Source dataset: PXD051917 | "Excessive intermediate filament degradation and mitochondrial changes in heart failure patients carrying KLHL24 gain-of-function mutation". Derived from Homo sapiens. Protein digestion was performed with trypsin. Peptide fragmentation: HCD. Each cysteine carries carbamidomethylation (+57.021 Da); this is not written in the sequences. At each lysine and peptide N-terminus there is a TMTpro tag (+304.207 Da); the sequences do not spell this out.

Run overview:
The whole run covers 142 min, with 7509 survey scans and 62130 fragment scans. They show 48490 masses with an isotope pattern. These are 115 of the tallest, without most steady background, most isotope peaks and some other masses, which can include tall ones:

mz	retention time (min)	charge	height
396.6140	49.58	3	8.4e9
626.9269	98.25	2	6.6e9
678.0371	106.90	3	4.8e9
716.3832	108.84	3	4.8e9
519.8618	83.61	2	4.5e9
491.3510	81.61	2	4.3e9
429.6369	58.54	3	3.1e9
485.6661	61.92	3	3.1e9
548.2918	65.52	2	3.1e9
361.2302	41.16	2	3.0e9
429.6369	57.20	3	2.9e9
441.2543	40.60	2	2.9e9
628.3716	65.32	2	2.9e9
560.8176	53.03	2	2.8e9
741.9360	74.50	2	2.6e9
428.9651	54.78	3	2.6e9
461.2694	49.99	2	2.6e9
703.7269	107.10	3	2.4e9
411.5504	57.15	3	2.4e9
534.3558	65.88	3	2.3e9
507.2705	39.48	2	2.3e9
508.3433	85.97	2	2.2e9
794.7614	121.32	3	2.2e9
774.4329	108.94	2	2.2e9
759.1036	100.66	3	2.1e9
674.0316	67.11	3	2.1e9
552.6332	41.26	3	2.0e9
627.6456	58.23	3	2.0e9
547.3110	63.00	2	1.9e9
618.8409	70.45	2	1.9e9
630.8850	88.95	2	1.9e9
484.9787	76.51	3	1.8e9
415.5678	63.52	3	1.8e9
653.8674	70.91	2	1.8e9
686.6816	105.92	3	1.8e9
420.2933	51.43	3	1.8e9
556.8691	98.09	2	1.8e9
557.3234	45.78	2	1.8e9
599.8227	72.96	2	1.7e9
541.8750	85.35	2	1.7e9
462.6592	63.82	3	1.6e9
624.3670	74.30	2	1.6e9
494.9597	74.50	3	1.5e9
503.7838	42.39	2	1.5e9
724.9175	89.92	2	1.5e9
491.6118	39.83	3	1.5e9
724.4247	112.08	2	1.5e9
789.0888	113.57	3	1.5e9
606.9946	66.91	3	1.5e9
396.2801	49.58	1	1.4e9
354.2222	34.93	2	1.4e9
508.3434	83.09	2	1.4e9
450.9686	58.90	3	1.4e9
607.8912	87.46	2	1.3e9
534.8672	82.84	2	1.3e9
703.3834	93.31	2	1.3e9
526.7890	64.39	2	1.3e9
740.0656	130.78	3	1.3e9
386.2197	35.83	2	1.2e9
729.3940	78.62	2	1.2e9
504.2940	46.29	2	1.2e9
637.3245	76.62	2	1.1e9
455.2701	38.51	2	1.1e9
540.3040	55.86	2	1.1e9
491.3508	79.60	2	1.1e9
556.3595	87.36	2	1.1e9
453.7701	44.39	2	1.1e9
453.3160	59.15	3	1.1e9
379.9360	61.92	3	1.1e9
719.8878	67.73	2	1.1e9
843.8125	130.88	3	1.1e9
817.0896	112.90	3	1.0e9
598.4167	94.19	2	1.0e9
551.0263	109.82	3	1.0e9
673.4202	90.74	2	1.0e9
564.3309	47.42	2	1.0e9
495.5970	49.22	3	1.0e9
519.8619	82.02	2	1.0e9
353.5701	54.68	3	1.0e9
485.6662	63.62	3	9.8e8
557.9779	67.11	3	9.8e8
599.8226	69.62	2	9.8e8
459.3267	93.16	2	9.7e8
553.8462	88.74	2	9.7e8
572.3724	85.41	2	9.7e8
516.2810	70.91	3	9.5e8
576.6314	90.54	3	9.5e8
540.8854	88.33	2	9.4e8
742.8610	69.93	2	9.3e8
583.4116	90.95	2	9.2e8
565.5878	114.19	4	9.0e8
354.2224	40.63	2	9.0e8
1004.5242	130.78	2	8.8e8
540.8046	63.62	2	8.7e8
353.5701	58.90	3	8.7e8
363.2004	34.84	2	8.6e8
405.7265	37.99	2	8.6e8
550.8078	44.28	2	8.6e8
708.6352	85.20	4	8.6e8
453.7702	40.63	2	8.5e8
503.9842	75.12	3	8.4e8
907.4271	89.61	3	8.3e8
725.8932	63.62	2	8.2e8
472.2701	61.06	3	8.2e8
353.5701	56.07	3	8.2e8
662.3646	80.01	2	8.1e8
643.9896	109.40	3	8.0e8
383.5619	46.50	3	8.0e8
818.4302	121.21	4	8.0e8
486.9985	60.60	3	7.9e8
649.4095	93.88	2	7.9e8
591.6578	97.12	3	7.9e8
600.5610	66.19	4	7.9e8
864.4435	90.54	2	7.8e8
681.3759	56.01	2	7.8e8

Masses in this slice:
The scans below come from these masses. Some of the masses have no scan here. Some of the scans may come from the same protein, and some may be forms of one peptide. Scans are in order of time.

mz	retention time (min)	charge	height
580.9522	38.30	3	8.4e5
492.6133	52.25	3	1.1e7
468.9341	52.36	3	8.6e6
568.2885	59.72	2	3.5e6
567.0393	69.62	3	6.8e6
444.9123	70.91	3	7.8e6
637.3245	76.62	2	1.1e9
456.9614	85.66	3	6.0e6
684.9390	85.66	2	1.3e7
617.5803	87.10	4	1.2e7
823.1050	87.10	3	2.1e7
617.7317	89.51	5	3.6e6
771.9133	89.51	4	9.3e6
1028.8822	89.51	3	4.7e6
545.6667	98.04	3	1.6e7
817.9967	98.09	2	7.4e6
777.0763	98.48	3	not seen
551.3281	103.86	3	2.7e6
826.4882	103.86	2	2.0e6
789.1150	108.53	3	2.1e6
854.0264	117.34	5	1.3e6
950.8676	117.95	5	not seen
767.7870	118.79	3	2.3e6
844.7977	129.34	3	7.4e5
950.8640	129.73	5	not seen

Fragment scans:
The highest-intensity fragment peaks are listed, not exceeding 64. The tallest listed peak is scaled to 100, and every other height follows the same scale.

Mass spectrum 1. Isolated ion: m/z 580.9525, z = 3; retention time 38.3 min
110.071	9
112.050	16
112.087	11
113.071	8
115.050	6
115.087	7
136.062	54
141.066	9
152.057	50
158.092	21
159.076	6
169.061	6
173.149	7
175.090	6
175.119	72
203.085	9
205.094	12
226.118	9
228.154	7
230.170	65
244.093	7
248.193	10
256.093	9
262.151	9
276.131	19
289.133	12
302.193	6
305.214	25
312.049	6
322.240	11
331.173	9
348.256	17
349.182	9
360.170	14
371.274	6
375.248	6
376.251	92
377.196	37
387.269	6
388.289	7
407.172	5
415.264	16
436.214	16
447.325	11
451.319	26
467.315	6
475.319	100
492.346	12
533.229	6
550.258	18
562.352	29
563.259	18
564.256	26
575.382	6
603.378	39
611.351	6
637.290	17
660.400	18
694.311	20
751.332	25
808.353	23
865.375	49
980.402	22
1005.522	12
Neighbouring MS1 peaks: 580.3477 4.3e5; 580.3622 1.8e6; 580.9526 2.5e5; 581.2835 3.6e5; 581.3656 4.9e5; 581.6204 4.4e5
Top candidate: AVQGTDGGGGSNSSSR [0.99]
Source protein: Oxysterol-binding protein-related protein 10 (OSBPL10, Q9BXB5)
Peak labels: b2 = 475.32, b1 = 376.25, y1 = 175.12, y10 = 865.38, b3 = 603.38, y8 = 751.33, tag ion = 305.21, y9 = 808.35, y11 = 980.40, y1-NH3 = 158.09, y7 = 694.31, y5 = 550.26, b4 = 660.40, a1 = 348.26, y6 = 637.29, y4 = 436.21, a2 = 447.33, immonium R-NH3 = 112.09, y2 = 262.15, int(GT-H2O) = 141.07, y3 = 349.18, y3-H2O = 331.17, y5-NH3 = 533.23, a3 = 575.38, int(GG) = 115.05, int(GT) = 159.08

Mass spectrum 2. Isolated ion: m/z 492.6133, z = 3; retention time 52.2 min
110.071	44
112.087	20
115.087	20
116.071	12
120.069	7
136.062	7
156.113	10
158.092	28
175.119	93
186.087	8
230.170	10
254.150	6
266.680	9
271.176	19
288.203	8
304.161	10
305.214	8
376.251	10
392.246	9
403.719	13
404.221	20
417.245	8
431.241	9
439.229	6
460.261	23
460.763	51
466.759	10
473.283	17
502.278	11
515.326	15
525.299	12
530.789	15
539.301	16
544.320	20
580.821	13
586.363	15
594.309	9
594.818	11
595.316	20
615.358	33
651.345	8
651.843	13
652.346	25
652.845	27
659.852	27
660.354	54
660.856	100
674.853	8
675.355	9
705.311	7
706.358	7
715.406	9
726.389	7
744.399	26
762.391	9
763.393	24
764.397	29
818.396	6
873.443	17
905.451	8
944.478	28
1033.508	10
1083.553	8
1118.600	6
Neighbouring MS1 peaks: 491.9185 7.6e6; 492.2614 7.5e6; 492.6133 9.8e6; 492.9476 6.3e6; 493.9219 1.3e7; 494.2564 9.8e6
Top candidate: ARAEEAAGQLR [0.99]
Source protein: Retinol dehydrogenase 14 (RDH14, Q9HBH5)
Peak labels: y1 = 175.12, y6 = 615.36, y9 = 944.48, y1-NH3 = 158.09, y7 = 744.40, y5 = 544.32, immonium R-NH3 = 112.09, y2-NH3 = 271.18, y8 = 873.44, y4 = 473.28, b8++ = 530.79, b2-NH3 = 515.33, b3-NH3 = 586.36, b9++ = 594.82, b7++ = 502.28, b6++ = 466.76, b1 = 376.25, b2++ = 266.68, b4-NH3 = 715.41, b5++ = 431.24, y10-NH3 = 1083.55, y2 = 288.20, tag ion = 305.21, y7-H2O = 726.39

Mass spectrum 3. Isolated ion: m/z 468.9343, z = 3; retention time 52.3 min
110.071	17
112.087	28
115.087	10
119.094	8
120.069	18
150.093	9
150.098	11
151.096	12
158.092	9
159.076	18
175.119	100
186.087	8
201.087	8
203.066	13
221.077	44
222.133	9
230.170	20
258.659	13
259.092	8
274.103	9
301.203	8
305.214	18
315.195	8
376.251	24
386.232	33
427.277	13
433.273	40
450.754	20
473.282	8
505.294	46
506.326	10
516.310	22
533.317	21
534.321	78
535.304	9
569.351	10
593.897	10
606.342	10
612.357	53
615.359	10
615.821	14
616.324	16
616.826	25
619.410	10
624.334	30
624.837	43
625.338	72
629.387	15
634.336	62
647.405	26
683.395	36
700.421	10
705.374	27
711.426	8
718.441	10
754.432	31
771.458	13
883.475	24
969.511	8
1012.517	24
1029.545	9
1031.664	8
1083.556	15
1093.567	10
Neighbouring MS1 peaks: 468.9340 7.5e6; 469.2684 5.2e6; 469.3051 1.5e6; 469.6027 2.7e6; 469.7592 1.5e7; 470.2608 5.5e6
Top candidate: AEEAAGQLRR [0.99]
Source protein: Retinol dehydrogenase 14 (RDH14, Q9HBH5)
Peak labels: y1 = 175.12, b3 = 634.34, y5-NH3 = 612.36, b2 = 505.29, y6-NH3 = 683.40, y7++ = 386.23, y7-NH3 = 754.43, immonium R-NH3 = 112.09, b4 = 705.37, b1 = 376.25, y8-NH3 = 883.48, y9-NH3 = 1012.52, y8++ = 450.75, tag ion = 305.21, b3-H2O = 616.32, y5 = 629.39, y3-NH3 = 427.28, y7 = 771.46, a3 = 606.34, y6 = 700.42, y1-NH3 = 158.09, y9 = 1029.55, y5++ = 315.20, int(EA) = 201.09, int(GQ) = 186.09, int(EE) = 259.09

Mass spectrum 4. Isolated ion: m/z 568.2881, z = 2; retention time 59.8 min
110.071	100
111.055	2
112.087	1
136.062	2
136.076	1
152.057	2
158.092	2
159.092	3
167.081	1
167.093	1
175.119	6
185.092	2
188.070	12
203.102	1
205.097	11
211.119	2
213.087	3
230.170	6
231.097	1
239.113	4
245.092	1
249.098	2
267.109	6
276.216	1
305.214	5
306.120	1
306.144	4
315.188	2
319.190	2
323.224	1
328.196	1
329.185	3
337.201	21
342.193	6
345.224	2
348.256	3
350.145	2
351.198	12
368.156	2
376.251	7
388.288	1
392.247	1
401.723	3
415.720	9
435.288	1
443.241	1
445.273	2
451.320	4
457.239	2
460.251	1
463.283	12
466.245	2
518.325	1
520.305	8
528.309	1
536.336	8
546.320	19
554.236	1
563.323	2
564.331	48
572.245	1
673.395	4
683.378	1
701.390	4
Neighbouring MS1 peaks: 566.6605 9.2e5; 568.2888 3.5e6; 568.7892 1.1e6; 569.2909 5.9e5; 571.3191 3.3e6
Top candidate: ASTHETW [0.95]
Source protein: Alpha-actinin-2 (ACTN2, P35609)
Peak labels: immonium H = 110.07, b3 = 564.33, b3-H2O = 546.32, b4++ = 351.20, b2 = 463.28, y1 = 205.10, b5++ = 415.72, a3 = 536.34, b1 = 376.25, b4-H2O++ = 342.19, int(HE) = 267.11, tag ion = 305.21, y2 = 306.14, a4 = 673.40, b4 = 701.39, int(TH) = 239.11, immonium W = 159.09, int(ET-H2O) = 213.09, a1 = 348.26, b2-H2O = 445.27, b6-H2O++ = 457.24, int(HE-H2O) = 249.10, b6++ = 466.25, int(THE) = 368.16, int(TH-CO) = 211.12, int(THE-H2O) = 350.15, int(ET-CO) = 203.10, a2 = 435.29, y4 = 572.25, int(ET) = 231.10, y4-H2O = 554.24, b4-H2O = 683.38

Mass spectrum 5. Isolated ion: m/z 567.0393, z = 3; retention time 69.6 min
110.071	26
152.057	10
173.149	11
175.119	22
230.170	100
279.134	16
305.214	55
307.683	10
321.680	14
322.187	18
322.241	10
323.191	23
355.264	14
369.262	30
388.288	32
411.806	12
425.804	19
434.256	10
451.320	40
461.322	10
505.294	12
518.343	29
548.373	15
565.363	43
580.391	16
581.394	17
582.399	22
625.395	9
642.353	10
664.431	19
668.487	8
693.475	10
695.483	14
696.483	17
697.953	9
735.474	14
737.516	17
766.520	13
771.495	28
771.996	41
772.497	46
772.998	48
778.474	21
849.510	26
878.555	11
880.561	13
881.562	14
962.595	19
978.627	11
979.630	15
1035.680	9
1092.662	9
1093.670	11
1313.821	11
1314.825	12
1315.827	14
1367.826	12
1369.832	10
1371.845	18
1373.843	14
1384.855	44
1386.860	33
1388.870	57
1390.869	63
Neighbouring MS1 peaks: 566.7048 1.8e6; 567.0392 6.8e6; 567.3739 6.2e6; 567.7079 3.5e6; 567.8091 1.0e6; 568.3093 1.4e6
Top candidate: KIANVNK [0.99]
Source protein: Alpha-actinin-2 (ACTN2, P35609) (or a close relative)
Peak labels: tag ion = 305.21, y2 = 565.36, y1 = 451.32, b1++ = 369.26, b4++ = 518.34, y5 = 849.51, y4 = 778.47, b2++ = 425.80, y6 = 962.60, y3 = 664.43, b1 = 737.52, b3++ = 461.32, b4 = 1035.68

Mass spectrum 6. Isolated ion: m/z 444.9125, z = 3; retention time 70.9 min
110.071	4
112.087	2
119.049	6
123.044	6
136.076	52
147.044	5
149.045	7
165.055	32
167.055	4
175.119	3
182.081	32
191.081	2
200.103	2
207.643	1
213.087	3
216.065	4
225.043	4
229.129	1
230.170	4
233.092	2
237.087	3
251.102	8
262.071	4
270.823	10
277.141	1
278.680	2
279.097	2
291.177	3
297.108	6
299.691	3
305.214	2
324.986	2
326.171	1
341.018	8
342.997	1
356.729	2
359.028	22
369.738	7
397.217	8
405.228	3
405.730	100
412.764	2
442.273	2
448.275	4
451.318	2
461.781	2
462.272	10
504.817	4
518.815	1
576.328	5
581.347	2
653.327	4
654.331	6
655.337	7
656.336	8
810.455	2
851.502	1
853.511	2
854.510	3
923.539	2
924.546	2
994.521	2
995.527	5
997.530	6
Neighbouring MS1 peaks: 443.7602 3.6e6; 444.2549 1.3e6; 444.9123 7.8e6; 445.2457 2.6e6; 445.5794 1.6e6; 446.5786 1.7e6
Top candidate: HRPDLIDY [0.95]
Source protein: Alpha-actinin-2 (ACTN2, P35609) (or a close relative)
Peak labels: b4++ = 405.73, immonium Y = 136.08, y1 = 182.08, b5++ = 462.27, b4-NH3++ = 397.22, y2 = 297.11, b7++ = 576.33, immonium H = 110.07, int(PD) = 213.09, b2++ = 299.69, b2-NH3++ = 291.18, b4 = 810.46, tag ion = 305.21, b2-NH3 = 581.35, y2-H2O = 279.10, immonium R-NH3 = 112.09, b1 = 442.27, b5 = 923.54, b6++ = 518.82, int(PDL) = 326.17

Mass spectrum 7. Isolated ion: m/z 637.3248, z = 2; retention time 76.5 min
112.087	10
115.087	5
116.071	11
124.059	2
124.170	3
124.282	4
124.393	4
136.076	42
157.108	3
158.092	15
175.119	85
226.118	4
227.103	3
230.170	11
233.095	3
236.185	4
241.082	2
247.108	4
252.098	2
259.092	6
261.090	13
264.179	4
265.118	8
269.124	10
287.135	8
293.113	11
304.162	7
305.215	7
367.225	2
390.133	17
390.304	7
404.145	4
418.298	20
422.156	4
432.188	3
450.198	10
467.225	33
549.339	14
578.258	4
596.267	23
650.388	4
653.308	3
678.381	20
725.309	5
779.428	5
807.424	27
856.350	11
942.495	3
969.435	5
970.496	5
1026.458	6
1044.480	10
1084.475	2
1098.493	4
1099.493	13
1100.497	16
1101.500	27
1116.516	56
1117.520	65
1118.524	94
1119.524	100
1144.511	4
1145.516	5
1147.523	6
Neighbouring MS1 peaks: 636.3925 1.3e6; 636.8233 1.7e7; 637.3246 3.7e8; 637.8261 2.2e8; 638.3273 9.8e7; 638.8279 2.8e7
Top candidate: LMEEYER [0.99]
Source protein: Alpha-actinin-2 (ACTN2, P35609)
Peak labels: y1 = 175.12, immonium Y = 136.08, y3 = 467.23, b4 = 807.42, y4 = 596.27, b3 = 678.38, b1 = 418.30, int(MEE) = 390.13, y1-NH3 = 158.09, b2 = 549.34, y6 = 856.35, y3-NH3 = 450.20, immonium R-NH3 = 112.09, y2-NH3 = 287.14, tag ion = 305.22, a1 = 390.30, y2 = 304.16, y5 = 725.31, a4 = 779.43, b5 = 970.50, y4-H2O = 578.26, int(EEY-H2O) = 404.15, int(EEY) = 422.16, a3 = 650.39, a5 = 942.50, y1-H2O = 157.11

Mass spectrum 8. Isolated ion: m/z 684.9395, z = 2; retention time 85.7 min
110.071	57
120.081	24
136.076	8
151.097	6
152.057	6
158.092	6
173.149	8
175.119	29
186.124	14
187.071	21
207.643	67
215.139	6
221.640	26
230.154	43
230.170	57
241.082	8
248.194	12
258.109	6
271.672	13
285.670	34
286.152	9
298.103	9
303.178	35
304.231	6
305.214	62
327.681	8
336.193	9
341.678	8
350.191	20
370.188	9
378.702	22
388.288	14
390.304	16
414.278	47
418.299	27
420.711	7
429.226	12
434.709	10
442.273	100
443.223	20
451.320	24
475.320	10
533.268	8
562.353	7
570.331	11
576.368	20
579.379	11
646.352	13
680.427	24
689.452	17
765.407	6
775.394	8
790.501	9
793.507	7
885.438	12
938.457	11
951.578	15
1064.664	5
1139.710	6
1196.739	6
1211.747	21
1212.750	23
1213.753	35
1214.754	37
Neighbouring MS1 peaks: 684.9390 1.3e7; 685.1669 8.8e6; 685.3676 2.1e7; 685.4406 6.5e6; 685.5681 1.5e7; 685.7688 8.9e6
Top candidate: LGTLTQK [0.99]
Source protein: Alpha-actinin-2 (ACTN2, P35609) (or a close relative)
Peak labels: tag ion = 305.21, b1 = 418.30, y3 = 680.43, y1 = 451.32, b3 = 576.37, b4 = 689.45, a1 = 390.30, y6 = 951.58, y2 = 579.38, b2 = 475.32, b5 = 790.50, y2-NH3 = 562.35, y4 = 793.51
Apparently also in the isolation window: HQEGEIFDTEKEKYEITEQR/5 at m/z 685.17, with y1 = 175.12, y2 = 303.18, y4 = 533.27, b2 = 570.33, y5 = 646.35, y6 = 775.39, b5 = 885.44, y7 = 938.46

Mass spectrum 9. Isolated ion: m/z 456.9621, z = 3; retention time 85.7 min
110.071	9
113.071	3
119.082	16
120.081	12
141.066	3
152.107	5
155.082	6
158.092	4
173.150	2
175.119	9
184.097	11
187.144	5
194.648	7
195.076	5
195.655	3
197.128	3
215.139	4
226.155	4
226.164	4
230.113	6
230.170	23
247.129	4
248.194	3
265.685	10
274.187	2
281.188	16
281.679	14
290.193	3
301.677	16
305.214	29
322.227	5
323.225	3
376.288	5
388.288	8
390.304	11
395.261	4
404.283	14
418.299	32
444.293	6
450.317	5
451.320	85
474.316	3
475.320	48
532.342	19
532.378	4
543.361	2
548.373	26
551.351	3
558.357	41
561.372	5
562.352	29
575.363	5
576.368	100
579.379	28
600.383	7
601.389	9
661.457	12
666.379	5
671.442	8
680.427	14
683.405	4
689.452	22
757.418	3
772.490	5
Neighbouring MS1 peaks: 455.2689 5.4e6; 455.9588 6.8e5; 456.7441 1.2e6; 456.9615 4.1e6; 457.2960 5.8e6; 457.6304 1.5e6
The same neutral mass as scan 8, at another charge and at about the same time. Recurring here: scan 8's b1, b2, b3, b4, y1, y2 and y3.
Top candidate: LGTLTQK [0.99]
Source protein: Alpha-actinin-2 (ACTN2, P35609) (or a close relative)
Peak labels: b3 = 576.37, y1 = 451.32, b2 = 475.32, b3-H2O = 558.36, b1 = 418.30, tag ion = 305.21, y2-NH3 = 562.35, y2 = 579.38, a3 = 548.37, b4 = 689.45, y3 = 680.43, y2-NH3++ = 281.68, a4 = 661.46, a1 = 390.30, b4-H2O = 671.44, int(TQ) = 230.11, int(TL-CO) = 187.14, b5-H2O = 772.49, int(TL) = 215.14, y1++ = 226.16, int(TL-H2O) = 197.13, y2++ = 290.19

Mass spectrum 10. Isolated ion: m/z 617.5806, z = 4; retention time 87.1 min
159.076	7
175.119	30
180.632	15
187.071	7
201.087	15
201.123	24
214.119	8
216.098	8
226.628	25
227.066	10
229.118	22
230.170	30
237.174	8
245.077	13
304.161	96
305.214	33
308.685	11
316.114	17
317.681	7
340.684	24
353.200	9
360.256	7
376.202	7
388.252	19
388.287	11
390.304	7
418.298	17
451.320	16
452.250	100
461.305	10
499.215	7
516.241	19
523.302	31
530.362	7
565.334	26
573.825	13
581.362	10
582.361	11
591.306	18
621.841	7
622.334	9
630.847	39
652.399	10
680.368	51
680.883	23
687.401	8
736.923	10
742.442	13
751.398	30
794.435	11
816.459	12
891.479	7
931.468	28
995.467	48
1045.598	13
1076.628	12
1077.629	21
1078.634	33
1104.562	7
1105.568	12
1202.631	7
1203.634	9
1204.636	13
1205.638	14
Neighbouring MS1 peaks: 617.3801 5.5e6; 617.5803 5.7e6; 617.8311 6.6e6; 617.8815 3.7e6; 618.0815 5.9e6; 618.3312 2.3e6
Top candidate: M[Oxidation]LDAEDIVNTPKPDER [0.99]
Source protein: Alpha-actinin-2 (ACTN2, P35609)
Peak labels: b1 = 452.25, y2 = 304.16, b3 = 680.37, b6 = 995.47, y8++ = 630.85, tag ion = 305.21, y6++ = 523.30, b4 = 751.40, y1 = 175.12, b6-CH4SO = 931.47, b2 = 565.33, int(LD-CO) = 201.12, int(LD) = 229.12, y4 = 516.24, int(DAE) = 316.11, int(AE) = 201.09, y6 = 1045.60, int(ED) = 245.08, int(PKPD) = 742.44, y7++ = 573.83, y11++ = 794.44, int(ED-H2O) = 227.07, y10++ = 736.92, y8-NH3++ = 622.33, int(VN) = 214.12, int(NT) = 216.10, b4-CH4SO = 687.40, y4-NH3 = 499.22, int(DA) = 187.07, int(DA-CO) = 159.08, y8-H2O++ = 621.84, int(PK) = 530.36

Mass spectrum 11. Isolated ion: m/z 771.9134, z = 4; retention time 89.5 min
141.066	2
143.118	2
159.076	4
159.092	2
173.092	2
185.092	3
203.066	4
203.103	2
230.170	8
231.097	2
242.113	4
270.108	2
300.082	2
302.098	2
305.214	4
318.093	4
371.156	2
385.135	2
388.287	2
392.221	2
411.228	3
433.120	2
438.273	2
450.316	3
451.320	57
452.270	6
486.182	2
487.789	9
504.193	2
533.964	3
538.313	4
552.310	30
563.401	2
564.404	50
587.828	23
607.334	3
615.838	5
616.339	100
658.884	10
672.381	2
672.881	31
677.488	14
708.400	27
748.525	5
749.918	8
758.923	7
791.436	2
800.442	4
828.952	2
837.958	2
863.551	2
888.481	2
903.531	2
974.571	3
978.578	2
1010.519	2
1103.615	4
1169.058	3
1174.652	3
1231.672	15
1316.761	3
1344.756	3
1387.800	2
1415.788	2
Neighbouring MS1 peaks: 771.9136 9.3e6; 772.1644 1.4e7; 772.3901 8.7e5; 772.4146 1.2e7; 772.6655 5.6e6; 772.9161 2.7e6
Top candidate: RAAAASAAEAGIATTGTEDSDDALLK [0.99]
Source protein: 26S proteasome non-ATPase regulatory subunit 4 (PSMD4, P55036)
Peak labels: b11++ = 616.34, y1 = 451.32, y2 = 564.40, b12++ = 672.88, b9++ = 552.31, b13++ = 708.40, b10++ = 587.83, b11 = 1231.67, y3 = 677.49, b8++ = 487.79, b14-H2O++ = 749.92, b14++ = 758.92, b7++ = 452.27, y4 = 748.53, b15-H2O++ = 800.44, b9 = 1103.62, int(DS) = 203.07, int(AS) = 159.08, int(DSD) = 318.09, tag ion = 305.21, b10 = 1174.65, b11-H2O++ = 607.33, a12 = 1316.76, int(TT-H2O) = 185.09, b12 = 1344.76, b8 = 974.57, b22++ = 1169.06, b13 = 1415.79, y5 = 863.55, b16-H2O++ = 828.95, int(TT) = 203.10, b7 = 903.53, b17++ = 888.48, b16++ = 837.96, int(DSD-H2O) = 300.08, int(DSDD) = 433.12, int(AT) = 173.09, b19++ = 1010.52, int(AS-H2O) = 141.07, y6 = 978.58, int(TE) = 231.10, int(DDA) = 302.10, a13 = 1387.80

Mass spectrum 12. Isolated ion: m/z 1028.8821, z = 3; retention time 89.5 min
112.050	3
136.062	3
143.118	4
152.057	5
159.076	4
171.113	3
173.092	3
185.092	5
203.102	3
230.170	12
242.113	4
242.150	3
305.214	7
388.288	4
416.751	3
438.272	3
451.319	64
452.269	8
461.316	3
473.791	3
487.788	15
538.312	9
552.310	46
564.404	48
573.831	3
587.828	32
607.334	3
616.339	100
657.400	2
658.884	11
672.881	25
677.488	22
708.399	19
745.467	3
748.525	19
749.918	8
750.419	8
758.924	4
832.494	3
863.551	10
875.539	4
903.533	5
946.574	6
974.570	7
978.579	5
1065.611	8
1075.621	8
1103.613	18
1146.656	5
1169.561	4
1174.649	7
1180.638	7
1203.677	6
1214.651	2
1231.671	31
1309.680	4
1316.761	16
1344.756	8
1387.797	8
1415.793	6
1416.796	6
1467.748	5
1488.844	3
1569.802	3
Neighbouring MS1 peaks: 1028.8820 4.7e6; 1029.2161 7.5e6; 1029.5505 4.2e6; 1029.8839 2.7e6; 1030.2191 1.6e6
Same neutral mass as scan 11, in a different charge state and at about the same time. Shared peaks include that scan's b13++, b14++, y1, y2, y3, y4, y5 and y6.
Top candidate: RAAAASAAEAGIATTGTEDSDDALLK [0.99]
Source protein: 26S proteasome non-ATPase regulatory subunit 4 (PSMD4, P55036)
Peak labels: b11++ = 616.34, y1 = 451.32, y2 = 564.40, b9++ = 552.31, b10++ = 587.83, b11 = 1231.67, b12++ = 672.88, y3 = 677.49, y4 = 748.53, b13++ = 708.40, b9 = 1103.61, a12 = 1316.76, b8++ = 487.79, y5 = 863.55, b14-H2O++ M+1 = 750.42, b14-H2O++ = 749.92, y7 = 1065.61, a9 = 1075.62, b12 = 1344.76, a13 = 1387.80, b7++ = 452.27, b10 = 1174.65, tag ion = 305.21, b8 = 974.57, y8 = 1180.64, b13 M+1 = 1416.80, b13 = 1415.79, a11 = 1203.68, a8 = 946.57, y6 = 978.58, b7 = 903.53, a10 = 1146.66, y11 = 1467.75, int(TT-H2O) = 185.09, b14++ = 758.92, int(GI-CO) = 143.12, a7 = 875.54, y9 = 1309.68, int(AS) = 159.08, b6++ = 416.75, b11-H2O++ = 607.33, b1 = 461.32, int(AGI) = 242.15, int(AT) = 173.09, b5 = 745.47, b6 = 832.49, int(GI) = 171.11, int(TT) = 203.10, b4-NH3 = 657.40, b11-NH3 = 1214.65

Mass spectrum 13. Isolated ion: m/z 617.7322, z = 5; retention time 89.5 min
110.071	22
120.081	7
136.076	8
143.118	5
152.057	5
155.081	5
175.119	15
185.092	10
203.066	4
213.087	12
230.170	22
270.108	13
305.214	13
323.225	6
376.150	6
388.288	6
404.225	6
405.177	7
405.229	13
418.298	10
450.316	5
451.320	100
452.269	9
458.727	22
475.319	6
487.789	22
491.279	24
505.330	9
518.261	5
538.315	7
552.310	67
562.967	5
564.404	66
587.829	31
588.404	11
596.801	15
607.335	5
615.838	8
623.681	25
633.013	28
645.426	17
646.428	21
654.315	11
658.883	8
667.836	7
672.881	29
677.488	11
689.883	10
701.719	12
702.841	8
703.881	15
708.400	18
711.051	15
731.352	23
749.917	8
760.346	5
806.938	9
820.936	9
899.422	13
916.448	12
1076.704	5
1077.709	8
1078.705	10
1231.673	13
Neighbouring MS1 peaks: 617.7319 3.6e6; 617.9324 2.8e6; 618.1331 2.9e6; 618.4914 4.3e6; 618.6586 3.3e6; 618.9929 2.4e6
Same neutral mass as scan 11, in a different charge state and at about the same time. Recurring here: that scan's b9++, b10++, b11, b12++, b13++, y1, y2 and y3.
Top candidate: RAAAASAAEAGIATTGTEDSDDALLK [0.90]
Source protein: 26S proteasome non-ATPase regulatory subunit 4 (PSMD4, P55036)
Peak labels: y1 = 451.32, b9++ = 552.31, y2 = 564.40, b10++ = 587.83, b12++ = 672.88, b8++ = 487.79, b13++ = 708.40, b11 = 1231.67, tag ion = 305.21, y3 = 677.49, b7++ = 452.27, b14-H2O++ = 749.92, b11-H2O++ = 607.34

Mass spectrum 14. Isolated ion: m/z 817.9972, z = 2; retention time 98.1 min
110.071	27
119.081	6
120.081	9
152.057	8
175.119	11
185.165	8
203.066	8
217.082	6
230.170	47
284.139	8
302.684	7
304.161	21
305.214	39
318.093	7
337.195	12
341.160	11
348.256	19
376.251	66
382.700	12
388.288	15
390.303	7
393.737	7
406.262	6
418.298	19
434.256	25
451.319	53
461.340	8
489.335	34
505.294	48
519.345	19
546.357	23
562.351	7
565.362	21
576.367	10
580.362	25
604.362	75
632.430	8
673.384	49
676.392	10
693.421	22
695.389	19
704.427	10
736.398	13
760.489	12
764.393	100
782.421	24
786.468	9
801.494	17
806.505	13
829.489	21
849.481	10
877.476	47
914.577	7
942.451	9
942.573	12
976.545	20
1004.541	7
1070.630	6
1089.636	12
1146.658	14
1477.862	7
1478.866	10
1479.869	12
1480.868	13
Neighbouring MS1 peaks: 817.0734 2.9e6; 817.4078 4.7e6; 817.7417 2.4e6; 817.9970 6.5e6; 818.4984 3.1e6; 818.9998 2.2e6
Top candidate: AIGPWIQNK [0.99]
Source protein: Alpha-actinin-2 (ACTN2, P35609)
Peak labels: b1 = 376.25, y1 = 451.32, tag ion = 305.21, b2 = 489.34, b3 = 546.36, y3 = 693.42, y2 = 565.36, b5 = 829.49, a1 = 348.26, a5 = 801.49, y7 = 1146.66, y4 = 806.51, y6 = 1089.64, b6 = 942.57, int(GPW) = 341.16, y3-NH3 = 676.39, a2 = 461.34, a6 = 914.58, b7 = 1070.63

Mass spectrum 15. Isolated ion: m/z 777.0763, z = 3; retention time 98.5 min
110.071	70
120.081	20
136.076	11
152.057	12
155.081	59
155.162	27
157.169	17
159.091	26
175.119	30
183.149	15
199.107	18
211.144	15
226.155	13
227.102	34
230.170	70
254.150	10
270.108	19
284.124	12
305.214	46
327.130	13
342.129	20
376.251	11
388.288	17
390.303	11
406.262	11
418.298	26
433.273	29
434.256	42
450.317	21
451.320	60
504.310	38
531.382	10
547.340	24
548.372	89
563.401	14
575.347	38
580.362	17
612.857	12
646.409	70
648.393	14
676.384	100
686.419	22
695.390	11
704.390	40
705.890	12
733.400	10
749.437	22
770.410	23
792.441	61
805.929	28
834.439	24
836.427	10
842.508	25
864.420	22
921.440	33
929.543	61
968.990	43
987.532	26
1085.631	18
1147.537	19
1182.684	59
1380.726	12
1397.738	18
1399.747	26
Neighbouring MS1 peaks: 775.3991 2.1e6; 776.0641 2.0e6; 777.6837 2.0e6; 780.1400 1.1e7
Top candidate: QAAECGPEPGVSGVGELIVR [0.99]
Source protein: Retinol dehydrogenase 14 (RDH14, Q9HBH5)
Peak labels: y9 = 929.54, y12 = 1182.68, tag ion = 305.21, b4 = 704.39, b2 = 504.31, b3 = 575.35, b6 = 921.44, y1 = 175.12, b1 = 433.27, y8 = 842.51, y6 = 686.42, b5 = 864.42, b8 = 1147.54, y11 = 1085.63, int(GPE) = 284.12, y15++ = 733.40, int(PGV) = 254.15, a5 = 836.43
Apparently also in the isolation window: LLDPEDISVDHPDEK/3 at m/z 777.42, with y1 = 451.32, b2 = 531.38, y2 = 580.36, b3 = 646.41, y3 = 695.39, y4 = 792.44, b6 = 987.53

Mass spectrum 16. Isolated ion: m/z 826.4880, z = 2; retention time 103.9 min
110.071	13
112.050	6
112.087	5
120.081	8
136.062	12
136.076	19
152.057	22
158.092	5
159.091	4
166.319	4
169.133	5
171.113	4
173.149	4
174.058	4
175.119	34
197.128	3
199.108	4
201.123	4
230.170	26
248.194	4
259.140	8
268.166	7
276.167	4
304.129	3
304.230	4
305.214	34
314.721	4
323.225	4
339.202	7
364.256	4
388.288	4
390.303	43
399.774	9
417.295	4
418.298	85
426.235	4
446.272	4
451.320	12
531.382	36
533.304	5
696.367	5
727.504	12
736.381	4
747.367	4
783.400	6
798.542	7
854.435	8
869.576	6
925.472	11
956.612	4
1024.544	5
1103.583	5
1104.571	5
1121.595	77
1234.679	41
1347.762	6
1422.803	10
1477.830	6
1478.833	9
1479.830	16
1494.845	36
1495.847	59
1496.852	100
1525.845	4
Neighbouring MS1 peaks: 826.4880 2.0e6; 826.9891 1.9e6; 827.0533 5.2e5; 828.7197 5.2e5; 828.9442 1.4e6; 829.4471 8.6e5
Top candidate: ILPVAASYSAVTR [0.99]
Source protein: Gamma-tubulin complex component 2 (TUBGCP2, Q9BSJ2)
Peak labels: b1 = 418.30, y11 = 1121.60, a1 = 390.30, y12 = 1234.68, b2 = 531.38, tag ion = 305.21, y1 = 175.12, immonium Y = 136.08, b4 = 727.50, y9 = 925.47, y2-NH3 = 259.14, y8 = 854.44, int(PVA) = 268.17, b5 = 798.54, int(PVAA) = 339.20, y7 = 783.40, b6 = 869.58, y10 = 1024.54, int(PV-CO) = 169.13, y6 = 696.37, y11-NH3 = 1104.57, y1-NH3 = 158.09, y11-H2O = 1103.58, y5 = 533.30, immonium R-NH3 = 112.09, b7 = 956.61, int(PVAAS) = 426.24, int(VA) = 171.11, y4 = 446.27, y2 = 276.17, int(VT) = 201.12, int(PV) = 197.13

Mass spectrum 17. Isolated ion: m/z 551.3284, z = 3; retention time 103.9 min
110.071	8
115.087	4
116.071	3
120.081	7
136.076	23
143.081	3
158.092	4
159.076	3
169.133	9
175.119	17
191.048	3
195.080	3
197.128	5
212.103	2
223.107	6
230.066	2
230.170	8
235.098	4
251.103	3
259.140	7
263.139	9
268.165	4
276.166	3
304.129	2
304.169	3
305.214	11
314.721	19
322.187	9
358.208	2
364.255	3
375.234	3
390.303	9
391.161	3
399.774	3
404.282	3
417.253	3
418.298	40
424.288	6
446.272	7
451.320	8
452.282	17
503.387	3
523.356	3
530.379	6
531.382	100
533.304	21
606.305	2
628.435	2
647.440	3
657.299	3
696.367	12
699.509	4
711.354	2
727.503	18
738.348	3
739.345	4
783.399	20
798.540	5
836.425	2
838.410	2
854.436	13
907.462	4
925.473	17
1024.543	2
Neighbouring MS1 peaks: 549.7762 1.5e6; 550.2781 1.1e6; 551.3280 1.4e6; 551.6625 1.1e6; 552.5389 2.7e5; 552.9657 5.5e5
Same neutral mass as scan 16, in a different charge state and at about the same time. Shared peaks include scan 16's y2, y4, y5, y6, y7, y8, y9 and y10.
Top candidate: ILPVAASYSAVTR [0.99]
Source protein: Gamma-tubulin complex component 2 (TUBGCP2, Q9BSJ2)
Peak labels: b2 = 531.38, b1 = 418.30, immonium Y = 136.08, y5 = 533.30, y7 = 783.40, b4 = 727.50, y1 = 175.12, y9 = 925.47, y8 = 854.44, y6 = 696.37, tag ion = 305.21, int(PV-CO) = 169.13, a1 = 390.30, y4 = 446.27, y2-NH3 = 259.14, int(SY-CO) = 223.11, int(PV) = 197.13, b5 = 798.54, a4 = 699.51, int(AA-CO) = 115.09, int(PVA) = 268.17, y9-H2O = 907.46, y1-NH3 = 158.09, y3 = 375.23, int(AA) = 143.08, y2 = 276.17, int(SY) = 251.10, a2 = 503.39, int(AS) = 159.08, y8-H2O = 836.43, b3 = 628.44, y10 = 1024.54, y3-NH3 = 358.21

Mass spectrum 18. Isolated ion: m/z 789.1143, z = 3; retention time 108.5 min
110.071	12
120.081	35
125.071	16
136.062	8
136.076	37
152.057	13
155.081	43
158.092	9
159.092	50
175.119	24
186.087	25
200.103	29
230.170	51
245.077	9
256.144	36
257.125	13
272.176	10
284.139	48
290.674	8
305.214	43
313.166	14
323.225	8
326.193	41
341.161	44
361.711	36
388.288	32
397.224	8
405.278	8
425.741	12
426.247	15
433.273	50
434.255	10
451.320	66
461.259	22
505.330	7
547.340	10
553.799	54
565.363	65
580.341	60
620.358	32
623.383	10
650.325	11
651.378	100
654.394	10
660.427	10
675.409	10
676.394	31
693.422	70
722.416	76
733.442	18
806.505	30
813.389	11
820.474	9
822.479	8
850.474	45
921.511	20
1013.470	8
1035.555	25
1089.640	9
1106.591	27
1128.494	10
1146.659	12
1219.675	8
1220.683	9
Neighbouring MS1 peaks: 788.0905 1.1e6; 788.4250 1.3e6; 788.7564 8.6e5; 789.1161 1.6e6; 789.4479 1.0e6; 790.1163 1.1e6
Against scan 14, this peptide measures about 730.34 Da heavier. The peaks in common include scan 14's y1, y2, y3, y4, y6 and y7. Shifted by that mass: that scan's b1 to 1106.59 (b8 here), b2 to 1219.68 (b9 here).
Top candidate: QFAAQANAIGPWIQNK [0.99]
Source protein: Alpha-actinin-2 (ACTN2, P35609)
Peak labels: b3 = 651.38, b4 = 722.42, y3 = 693.42, y1 = 451.32, y2 = 565.36, b2 = 580.34, b1 = 433.27, immonium W = 159.09, int(PW) = 284.14, b5 = 850.47, int(GPW) = 341.16, int(GP) = 155.08, tag ion = 305.21, int(PW-CO) = 256.14, immonium F = 120.08, y3-NH3 = 676.39, y4 = 806.51, int(AQ) = 200.10, b8 = 1106.59, b7 = 1035.56, int(AN) = 186.09, b6 = 921.51, int(ANA) = 257.13, y7 = 1146.66, a3 = 623.38, y3-H2O = 675.41, int(AN-CO) = 158.09, y6 = 1089.64, b9 M+1 = 1220.68, a5 = 822.48, a1 = 405.28, int(PWI) = 397.22, b9 = 1219.68

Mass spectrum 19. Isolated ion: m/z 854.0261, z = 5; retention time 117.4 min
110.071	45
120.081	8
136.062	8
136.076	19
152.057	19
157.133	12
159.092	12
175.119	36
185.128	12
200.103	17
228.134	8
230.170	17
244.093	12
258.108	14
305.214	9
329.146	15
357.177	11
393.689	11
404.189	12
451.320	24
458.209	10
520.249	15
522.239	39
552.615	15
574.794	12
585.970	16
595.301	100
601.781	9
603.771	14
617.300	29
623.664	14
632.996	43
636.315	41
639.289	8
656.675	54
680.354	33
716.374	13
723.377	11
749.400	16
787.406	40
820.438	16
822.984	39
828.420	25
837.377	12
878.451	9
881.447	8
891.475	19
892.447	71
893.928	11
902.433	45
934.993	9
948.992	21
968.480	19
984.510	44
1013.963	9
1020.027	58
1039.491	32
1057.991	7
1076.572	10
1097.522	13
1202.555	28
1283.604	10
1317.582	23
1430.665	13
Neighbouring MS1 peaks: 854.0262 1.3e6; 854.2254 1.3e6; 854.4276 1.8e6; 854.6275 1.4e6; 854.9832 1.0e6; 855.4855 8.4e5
Top candidate: ESDLAAHQDRVEQIAAIAQELNELDYHDAVNVNDR [0.99]
Source protein: Alpha-actinin-2 (ACTN2, P35609)
Peak labels: b13+++ = 595.30, b13++ = 892.45, b16++ = 1020.03, b15+++ = 656.68, immonium H = 110.07, y8 = 902.43, b15++ = 984.51, b14+++ = 633.00, b3 = 636.32, y7 = 787.41, y1 = 175.12, b16+++ = 680.35, y9 = 1039.49, y5 = 617.30, y10 = 1202.56, b12++ = 828.42, y11 = 1317.58, b14++ = 948.99, immonium Y = 136.08, b6 = 891.48, int(AQ) = 200.10, b5 = 820.44, b4 = 749.40, int(AQE) = 329.15, b12+++ = 552.62, y9++ = 520.25, int(EQ) = 258.11, y6 = 716.37, y12 = 1430.67, y3 = 404.19, int(LA) = 185.13, int(LA-CO) = 157.13, int(QD) = 244.09, y14++ = 837.38, int(VEQ) = 357.18, y15++ = 893.93, b17++ = 1076.57, y10++ = 601.78, y17-NH3++ = 1013.96, tag ion = 305.21, int(LN) = 228.13, y18++ = 1057.99

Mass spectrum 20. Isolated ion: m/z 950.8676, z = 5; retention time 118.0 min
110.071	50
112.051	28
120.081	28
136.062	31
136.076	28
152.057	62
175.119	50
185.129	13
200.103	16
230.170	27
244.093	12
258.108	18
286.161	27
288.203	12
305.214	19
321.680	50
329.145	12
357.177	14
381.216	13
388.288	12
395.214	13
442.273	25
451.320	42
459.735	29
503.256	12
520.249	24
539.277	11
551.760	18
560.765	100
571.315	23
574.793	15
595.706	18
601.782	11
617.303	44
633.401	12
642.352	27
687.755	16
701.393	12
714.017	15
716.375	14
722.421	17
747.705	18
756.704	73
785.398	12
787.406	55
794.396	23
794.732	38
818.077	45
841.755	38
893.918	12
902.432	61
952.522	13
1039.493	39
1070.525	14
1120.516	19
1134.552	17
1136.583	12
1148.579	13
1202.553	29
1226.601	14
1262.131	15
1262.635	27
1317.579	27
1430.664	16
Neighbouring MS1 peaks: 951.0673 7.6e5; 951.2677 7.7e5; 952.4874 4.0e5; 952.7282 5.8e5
Compared with scan 19, the neutral mass is about 484.21 Da heavier. The peaks in common include that scan's y8, y9, y9++, y10, y10++, y11, y12 and y15++. Moved by the same mass, divided by the ion's charge: that scan's b3 to 1120.52 (b7 here), b12++ to 1070.53 (b16++ here), b12+++ to 714.02 (b16+++ here), b13++ to 1134.55 (b17++ here), b13+++ to 756.70 (b17+++ here).
Top candidate: HEAFESDLAAHQDRVEQIAAIAQELNELDYHDAVNVNDR [0.99]
Source protein: Alpha-actinin-2 (ACTN2, P35609)
Peak labels: b7++ = 560.77, b17+++ = 756.70, y8 = 902.43, y7 = 787.41, y1 = 175.12, b3++ = 321.68, immonium H = 110.07, b19+++ = 818.08, y5 = 617.30, y9 = 1039.49, b18+++ M+1 = 794.73, b20+++ = 841.76, y10 = 1202.55, b5++ = 459.74, immonium F = 120.08, immonium Y = 136.08, b3 = 642.35, b2++ = 286.16, b20++ M+1 = 1262.64, y11 = 1317.58, b1 = 442.27, y9++ = 520.25, b18+++ = 794.40, b2 = 571.32, tag ion = 305.21, b7 = 1120.52, b7-H2O++ = 551.76, int(EQ) = 258.11, b17++ = 1134.55, int(AQ) = 200.10, y12 = 1430.66, b20++ = 1262.13, b16+++ = 714.02, y6 = 716.38, int(VEQ) = 357.18, b19++ = 1226.60, b16++ = 1070.53, b4++ = 395.21, int(LA) = 185.13, y4 = 503.26, int(AQE) = 329.15, y15++ = 893.92, int(QD) = 244.09, y10++ = 601.78

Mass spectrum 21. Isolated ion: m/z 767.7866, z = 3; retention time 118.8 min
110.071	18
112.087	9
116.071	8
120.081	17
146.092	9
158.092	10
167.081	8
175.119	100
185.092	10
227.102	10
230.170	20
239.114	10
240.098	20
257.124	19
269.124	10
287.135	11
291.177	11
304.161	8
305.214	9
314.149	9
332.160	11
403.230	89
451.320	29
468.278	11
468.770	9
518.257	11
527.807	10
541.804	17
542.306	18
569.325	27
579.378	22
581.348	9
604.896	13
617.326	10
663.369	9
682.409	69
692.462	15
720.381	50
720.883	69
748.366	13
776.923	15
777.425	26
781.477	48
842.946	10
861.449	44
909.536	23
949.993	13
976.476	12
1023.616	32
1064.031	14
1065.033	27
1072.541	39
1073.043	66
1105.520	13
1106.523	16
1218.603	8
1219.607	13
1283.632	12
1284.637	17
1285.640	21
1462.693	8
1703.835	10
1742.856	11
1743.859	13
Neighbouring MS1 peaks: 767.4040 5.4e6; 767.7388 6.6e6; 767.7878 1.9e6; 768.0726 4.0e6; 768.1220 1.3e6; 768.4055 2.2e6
Top candidate: YTIVQQQIPSFLQK [0.99]
Source protein: Gamma-tubulin complex component 2 (TUBGCP2, Q9BSJ2)
Peak labels: b3 = 682.41, b4 = 781.48, y6 = 1023.62, y1 = 451.32, b2 = 569.33, b5 = 909.54, y2 = 579.38, immonium F = 120.08, y3 = 692.46, b1 = 468.28, int(PSF) = 332.16, tag ion = 305.21, int(PSF-H2O) = 314.15
Apparently also in the isolation window: HRLQNEIEDLMVDVER/3 at m/z 767.40, with y1 = 175.12, y2 = 304.16, y3 = 403.23, y4 = 518.26, y5 = 617.33, y6 = 748.37, y7 = 861.45, y8 = 976.48, y9 = 1105.52, y10 = 1218.60

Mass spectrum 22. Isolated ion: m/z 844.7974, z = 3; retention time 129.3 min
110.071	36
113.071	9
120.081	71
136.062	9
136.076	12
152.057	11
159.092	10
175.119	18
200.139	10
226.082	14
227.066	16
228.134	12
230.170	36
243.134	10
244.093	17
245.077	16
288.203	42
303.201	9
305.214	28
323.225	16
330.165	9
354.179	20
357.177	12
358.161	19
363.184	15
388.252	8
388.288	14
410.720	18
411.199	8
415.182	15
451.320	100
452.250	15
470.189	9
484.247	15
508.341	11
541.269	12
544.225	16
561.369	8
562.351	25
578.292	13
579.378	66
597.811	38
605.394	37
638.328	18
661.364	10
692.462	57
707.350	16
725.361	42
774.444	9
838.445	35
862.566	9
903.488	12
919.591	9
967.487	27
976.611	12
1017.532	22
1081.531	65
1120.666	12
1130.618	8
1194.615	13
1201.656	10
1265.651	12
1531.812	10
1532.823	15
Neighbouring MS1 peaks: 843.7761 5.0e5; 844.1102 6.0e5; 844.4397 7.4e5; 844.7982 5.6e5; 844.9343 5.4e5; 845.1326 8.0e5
Top candidate: M[Oxidation]WSIENIAFGSGGGLLQK [0.99]
Source protein: Nicotinamide phosphoribosyltransferase (NAMPT, P43490)
Peak labels: y1 = 451.32, immonium F = 120.08, y2 = 579.38, b6 = 1081.53, y3 = 692.46, b3 = 725.36, b4 = 838.45, tag ion = 305.21, b5 = 967.49, y2-NH3 = 562.35, b6-CH4SO = 1017.53, b2 = 638.33, int(EN) = 244.09, b3-H2O = 707.35, b1 = 452.25, int(EN-H2O) = 226.08, b7 = 1194.62, int(IEN) = 357.18, int(NI) = 228.13, y7 = 976.61, b8 = 1265.65, b5-CH4SO = 903.49, y9 = 1120.67, int(IE) = 243.13, immonium W = 159.09, b3-CH4SO = 661.36, int(NI-CO) = 200.14, b8-CH4SO = 1201.66, y13-H2O++ = 774.44, y5 = 862.57, y6 = 919.59, int(SIE) = 330.17, b7-CH4SO = 1130.62, y2-H2O = 561.37

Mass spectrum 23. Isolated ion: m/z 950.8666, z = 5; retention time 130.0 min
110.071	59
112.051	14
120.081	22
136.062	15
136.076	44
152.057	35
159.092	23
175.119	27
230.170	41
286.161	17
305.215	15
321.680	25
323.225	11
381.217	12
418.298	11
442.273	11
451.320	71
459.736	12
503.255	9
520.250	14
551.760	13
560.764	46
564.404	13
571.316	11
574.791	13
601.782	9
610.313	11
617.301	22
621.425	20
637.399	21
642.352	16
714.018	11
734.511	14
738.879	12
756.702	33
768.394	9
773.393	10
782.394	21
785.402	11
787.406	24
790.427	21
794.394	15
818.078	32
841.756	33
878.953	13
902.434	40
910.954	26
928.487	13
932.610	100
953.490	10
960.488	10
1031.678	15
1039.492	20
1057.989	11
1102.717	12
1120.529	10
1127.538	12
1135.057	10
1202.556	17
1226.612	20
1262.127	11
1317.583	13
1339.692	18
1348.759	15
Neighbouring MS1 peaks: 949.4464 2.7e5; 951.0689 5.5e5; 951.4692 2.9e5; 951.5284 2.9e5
Same precursor as scan 20, but 12 min later. The peaks in common include scan 20's y5, y7, y8, y9, y9++, y10, y10++ and y11.
Top candidate: HEAFESDLAAHQDRVEQIAAIAQELNELDYHDAVNVNDR [0.99]
Source protein: Alpha-actinin-2 (ACTN2, P35609)
Peak labels: immonium H = 110.07, b7++ = 560.76, immonium Y = 136.08, y8 = 902.43, b20+++ = 841.76, b17+++ = 756.70, b19+++ = 818.08, y1 = 175.12, b3++ = 321.68, y7 = 787.41, immonium F = 120.08, y5 = 617.30, b19++ = 1226.61, y9 = 1039.49, b2++ = 286.16, y10 = 1202.56, b3 = 642.35, b18+++ = 794.39, tag ion = 305.22, y9++ = 520.25, b7-H2O++ = 551.76, y11 = 1317.58, b5++ = 459.74, y18++ = 1057.99, b16+++ = 714.02, b1 = 442.27, b2 = 571.32, b20++ = 1262.13, b7 = 1120.53, y10++ = 601.78, y4 = 503.26

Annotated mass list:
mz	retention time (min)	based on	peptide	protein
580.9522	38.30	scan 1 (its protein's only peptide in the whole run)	AVQGTDGGGGSNSSSR	OSBPL10 (rests on one peptide)
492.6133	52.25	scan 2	ARAEEAAGQLR	RDH14
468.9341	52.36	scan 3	AEEAAGQLRR	RDH14
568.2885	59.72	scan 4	ASTHETW	ACTN2
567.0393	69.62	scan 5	KIANVNK	ACTN2 (or a close relative)
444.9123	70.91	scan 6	HRPDLIDY	ACTN2 (or a close relative)
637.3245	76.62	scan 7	LMEEYER	ACTN2
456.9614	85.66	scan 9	LGTLTQK	ACTN2 (or a close relative)
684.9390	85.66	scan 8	LGTLTQK	ACTN2 (or a close relative)
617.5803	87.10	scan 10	M[Oxidation]LDAEDIVNTPKPDER	ACTN2
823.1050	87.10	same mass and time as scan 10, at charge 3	M[Oxidation]LDAEDIVNTPKPDER	ACTN2
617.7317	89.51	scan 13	RAAAASAAEAGIATTGTEDSDDALLK	PSMD4
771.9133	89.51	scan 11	RAAAASAAEAGIATTGTEDSDDALLK	PSMD4
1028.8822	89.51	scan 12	RAAAASAAEAGIATTGTEDSDDALLK	PSMD4
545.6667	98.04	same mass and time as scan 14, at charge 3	AIGPWIQNK	ACTN2
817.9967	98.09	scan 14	AIGPWIQNK	ACTN2
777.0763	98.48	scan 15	QAAECGPEPGVSGVGELIVR	RDH14
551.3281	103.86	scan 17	ILPVAASYSAVTR	TUBGCP2
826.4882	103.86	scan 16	ILPVAASYSAVTR	TUBGCP2
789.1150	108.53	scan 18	QFAAQANAIGPWIQNK	ACTN2
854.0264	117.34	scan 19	ESDLAAHQDRVEQIAAIAQELNELDYHDAVNVNDR	ACTN2
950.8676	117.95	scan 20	HEAFESDLAAHQDRVEQIAAIAQELNELDYHDAVNVNDR	ACTN2
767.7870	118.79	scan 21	YTIVQQQIPSFLQK	TUBGCP2
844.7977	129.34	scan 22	M[Oxidation]WSIENIAFGSGGGLLQK	NAMPT
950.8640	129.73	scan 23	HEAFESDLAAHQDRVEQIAAIAQELNELDYHDAVNVNDR	ACTN2

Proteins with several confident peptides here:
- Scans 2, 3 and 15: 3 peptides of Retinol dehydrogenase 14 (RDH14, Q9HBH5). These scans cover residues 78-89 and 93-112 of its 336 residues.
- Scans 4, 5, 6, 7, 8, 9, 10, 14, 18, 19, 20 and 23: 10 peptides of Alpha-actinin-2 (ACTN2, P35609). These scans cover residues 96-102, 193-200, 228-243, 282-288, 410-416, 444-482, 493-499 and 641-656 of its 894 residues. 3 of the peptides could also come from a close relative.
- Scans 16, 17 and 21: 2 peptides of Gamma-tubulin complex component 2 (TUBGCP2, Q9BSJ2). These scans cover residues 263-275 and 432-445 of its 902 residues.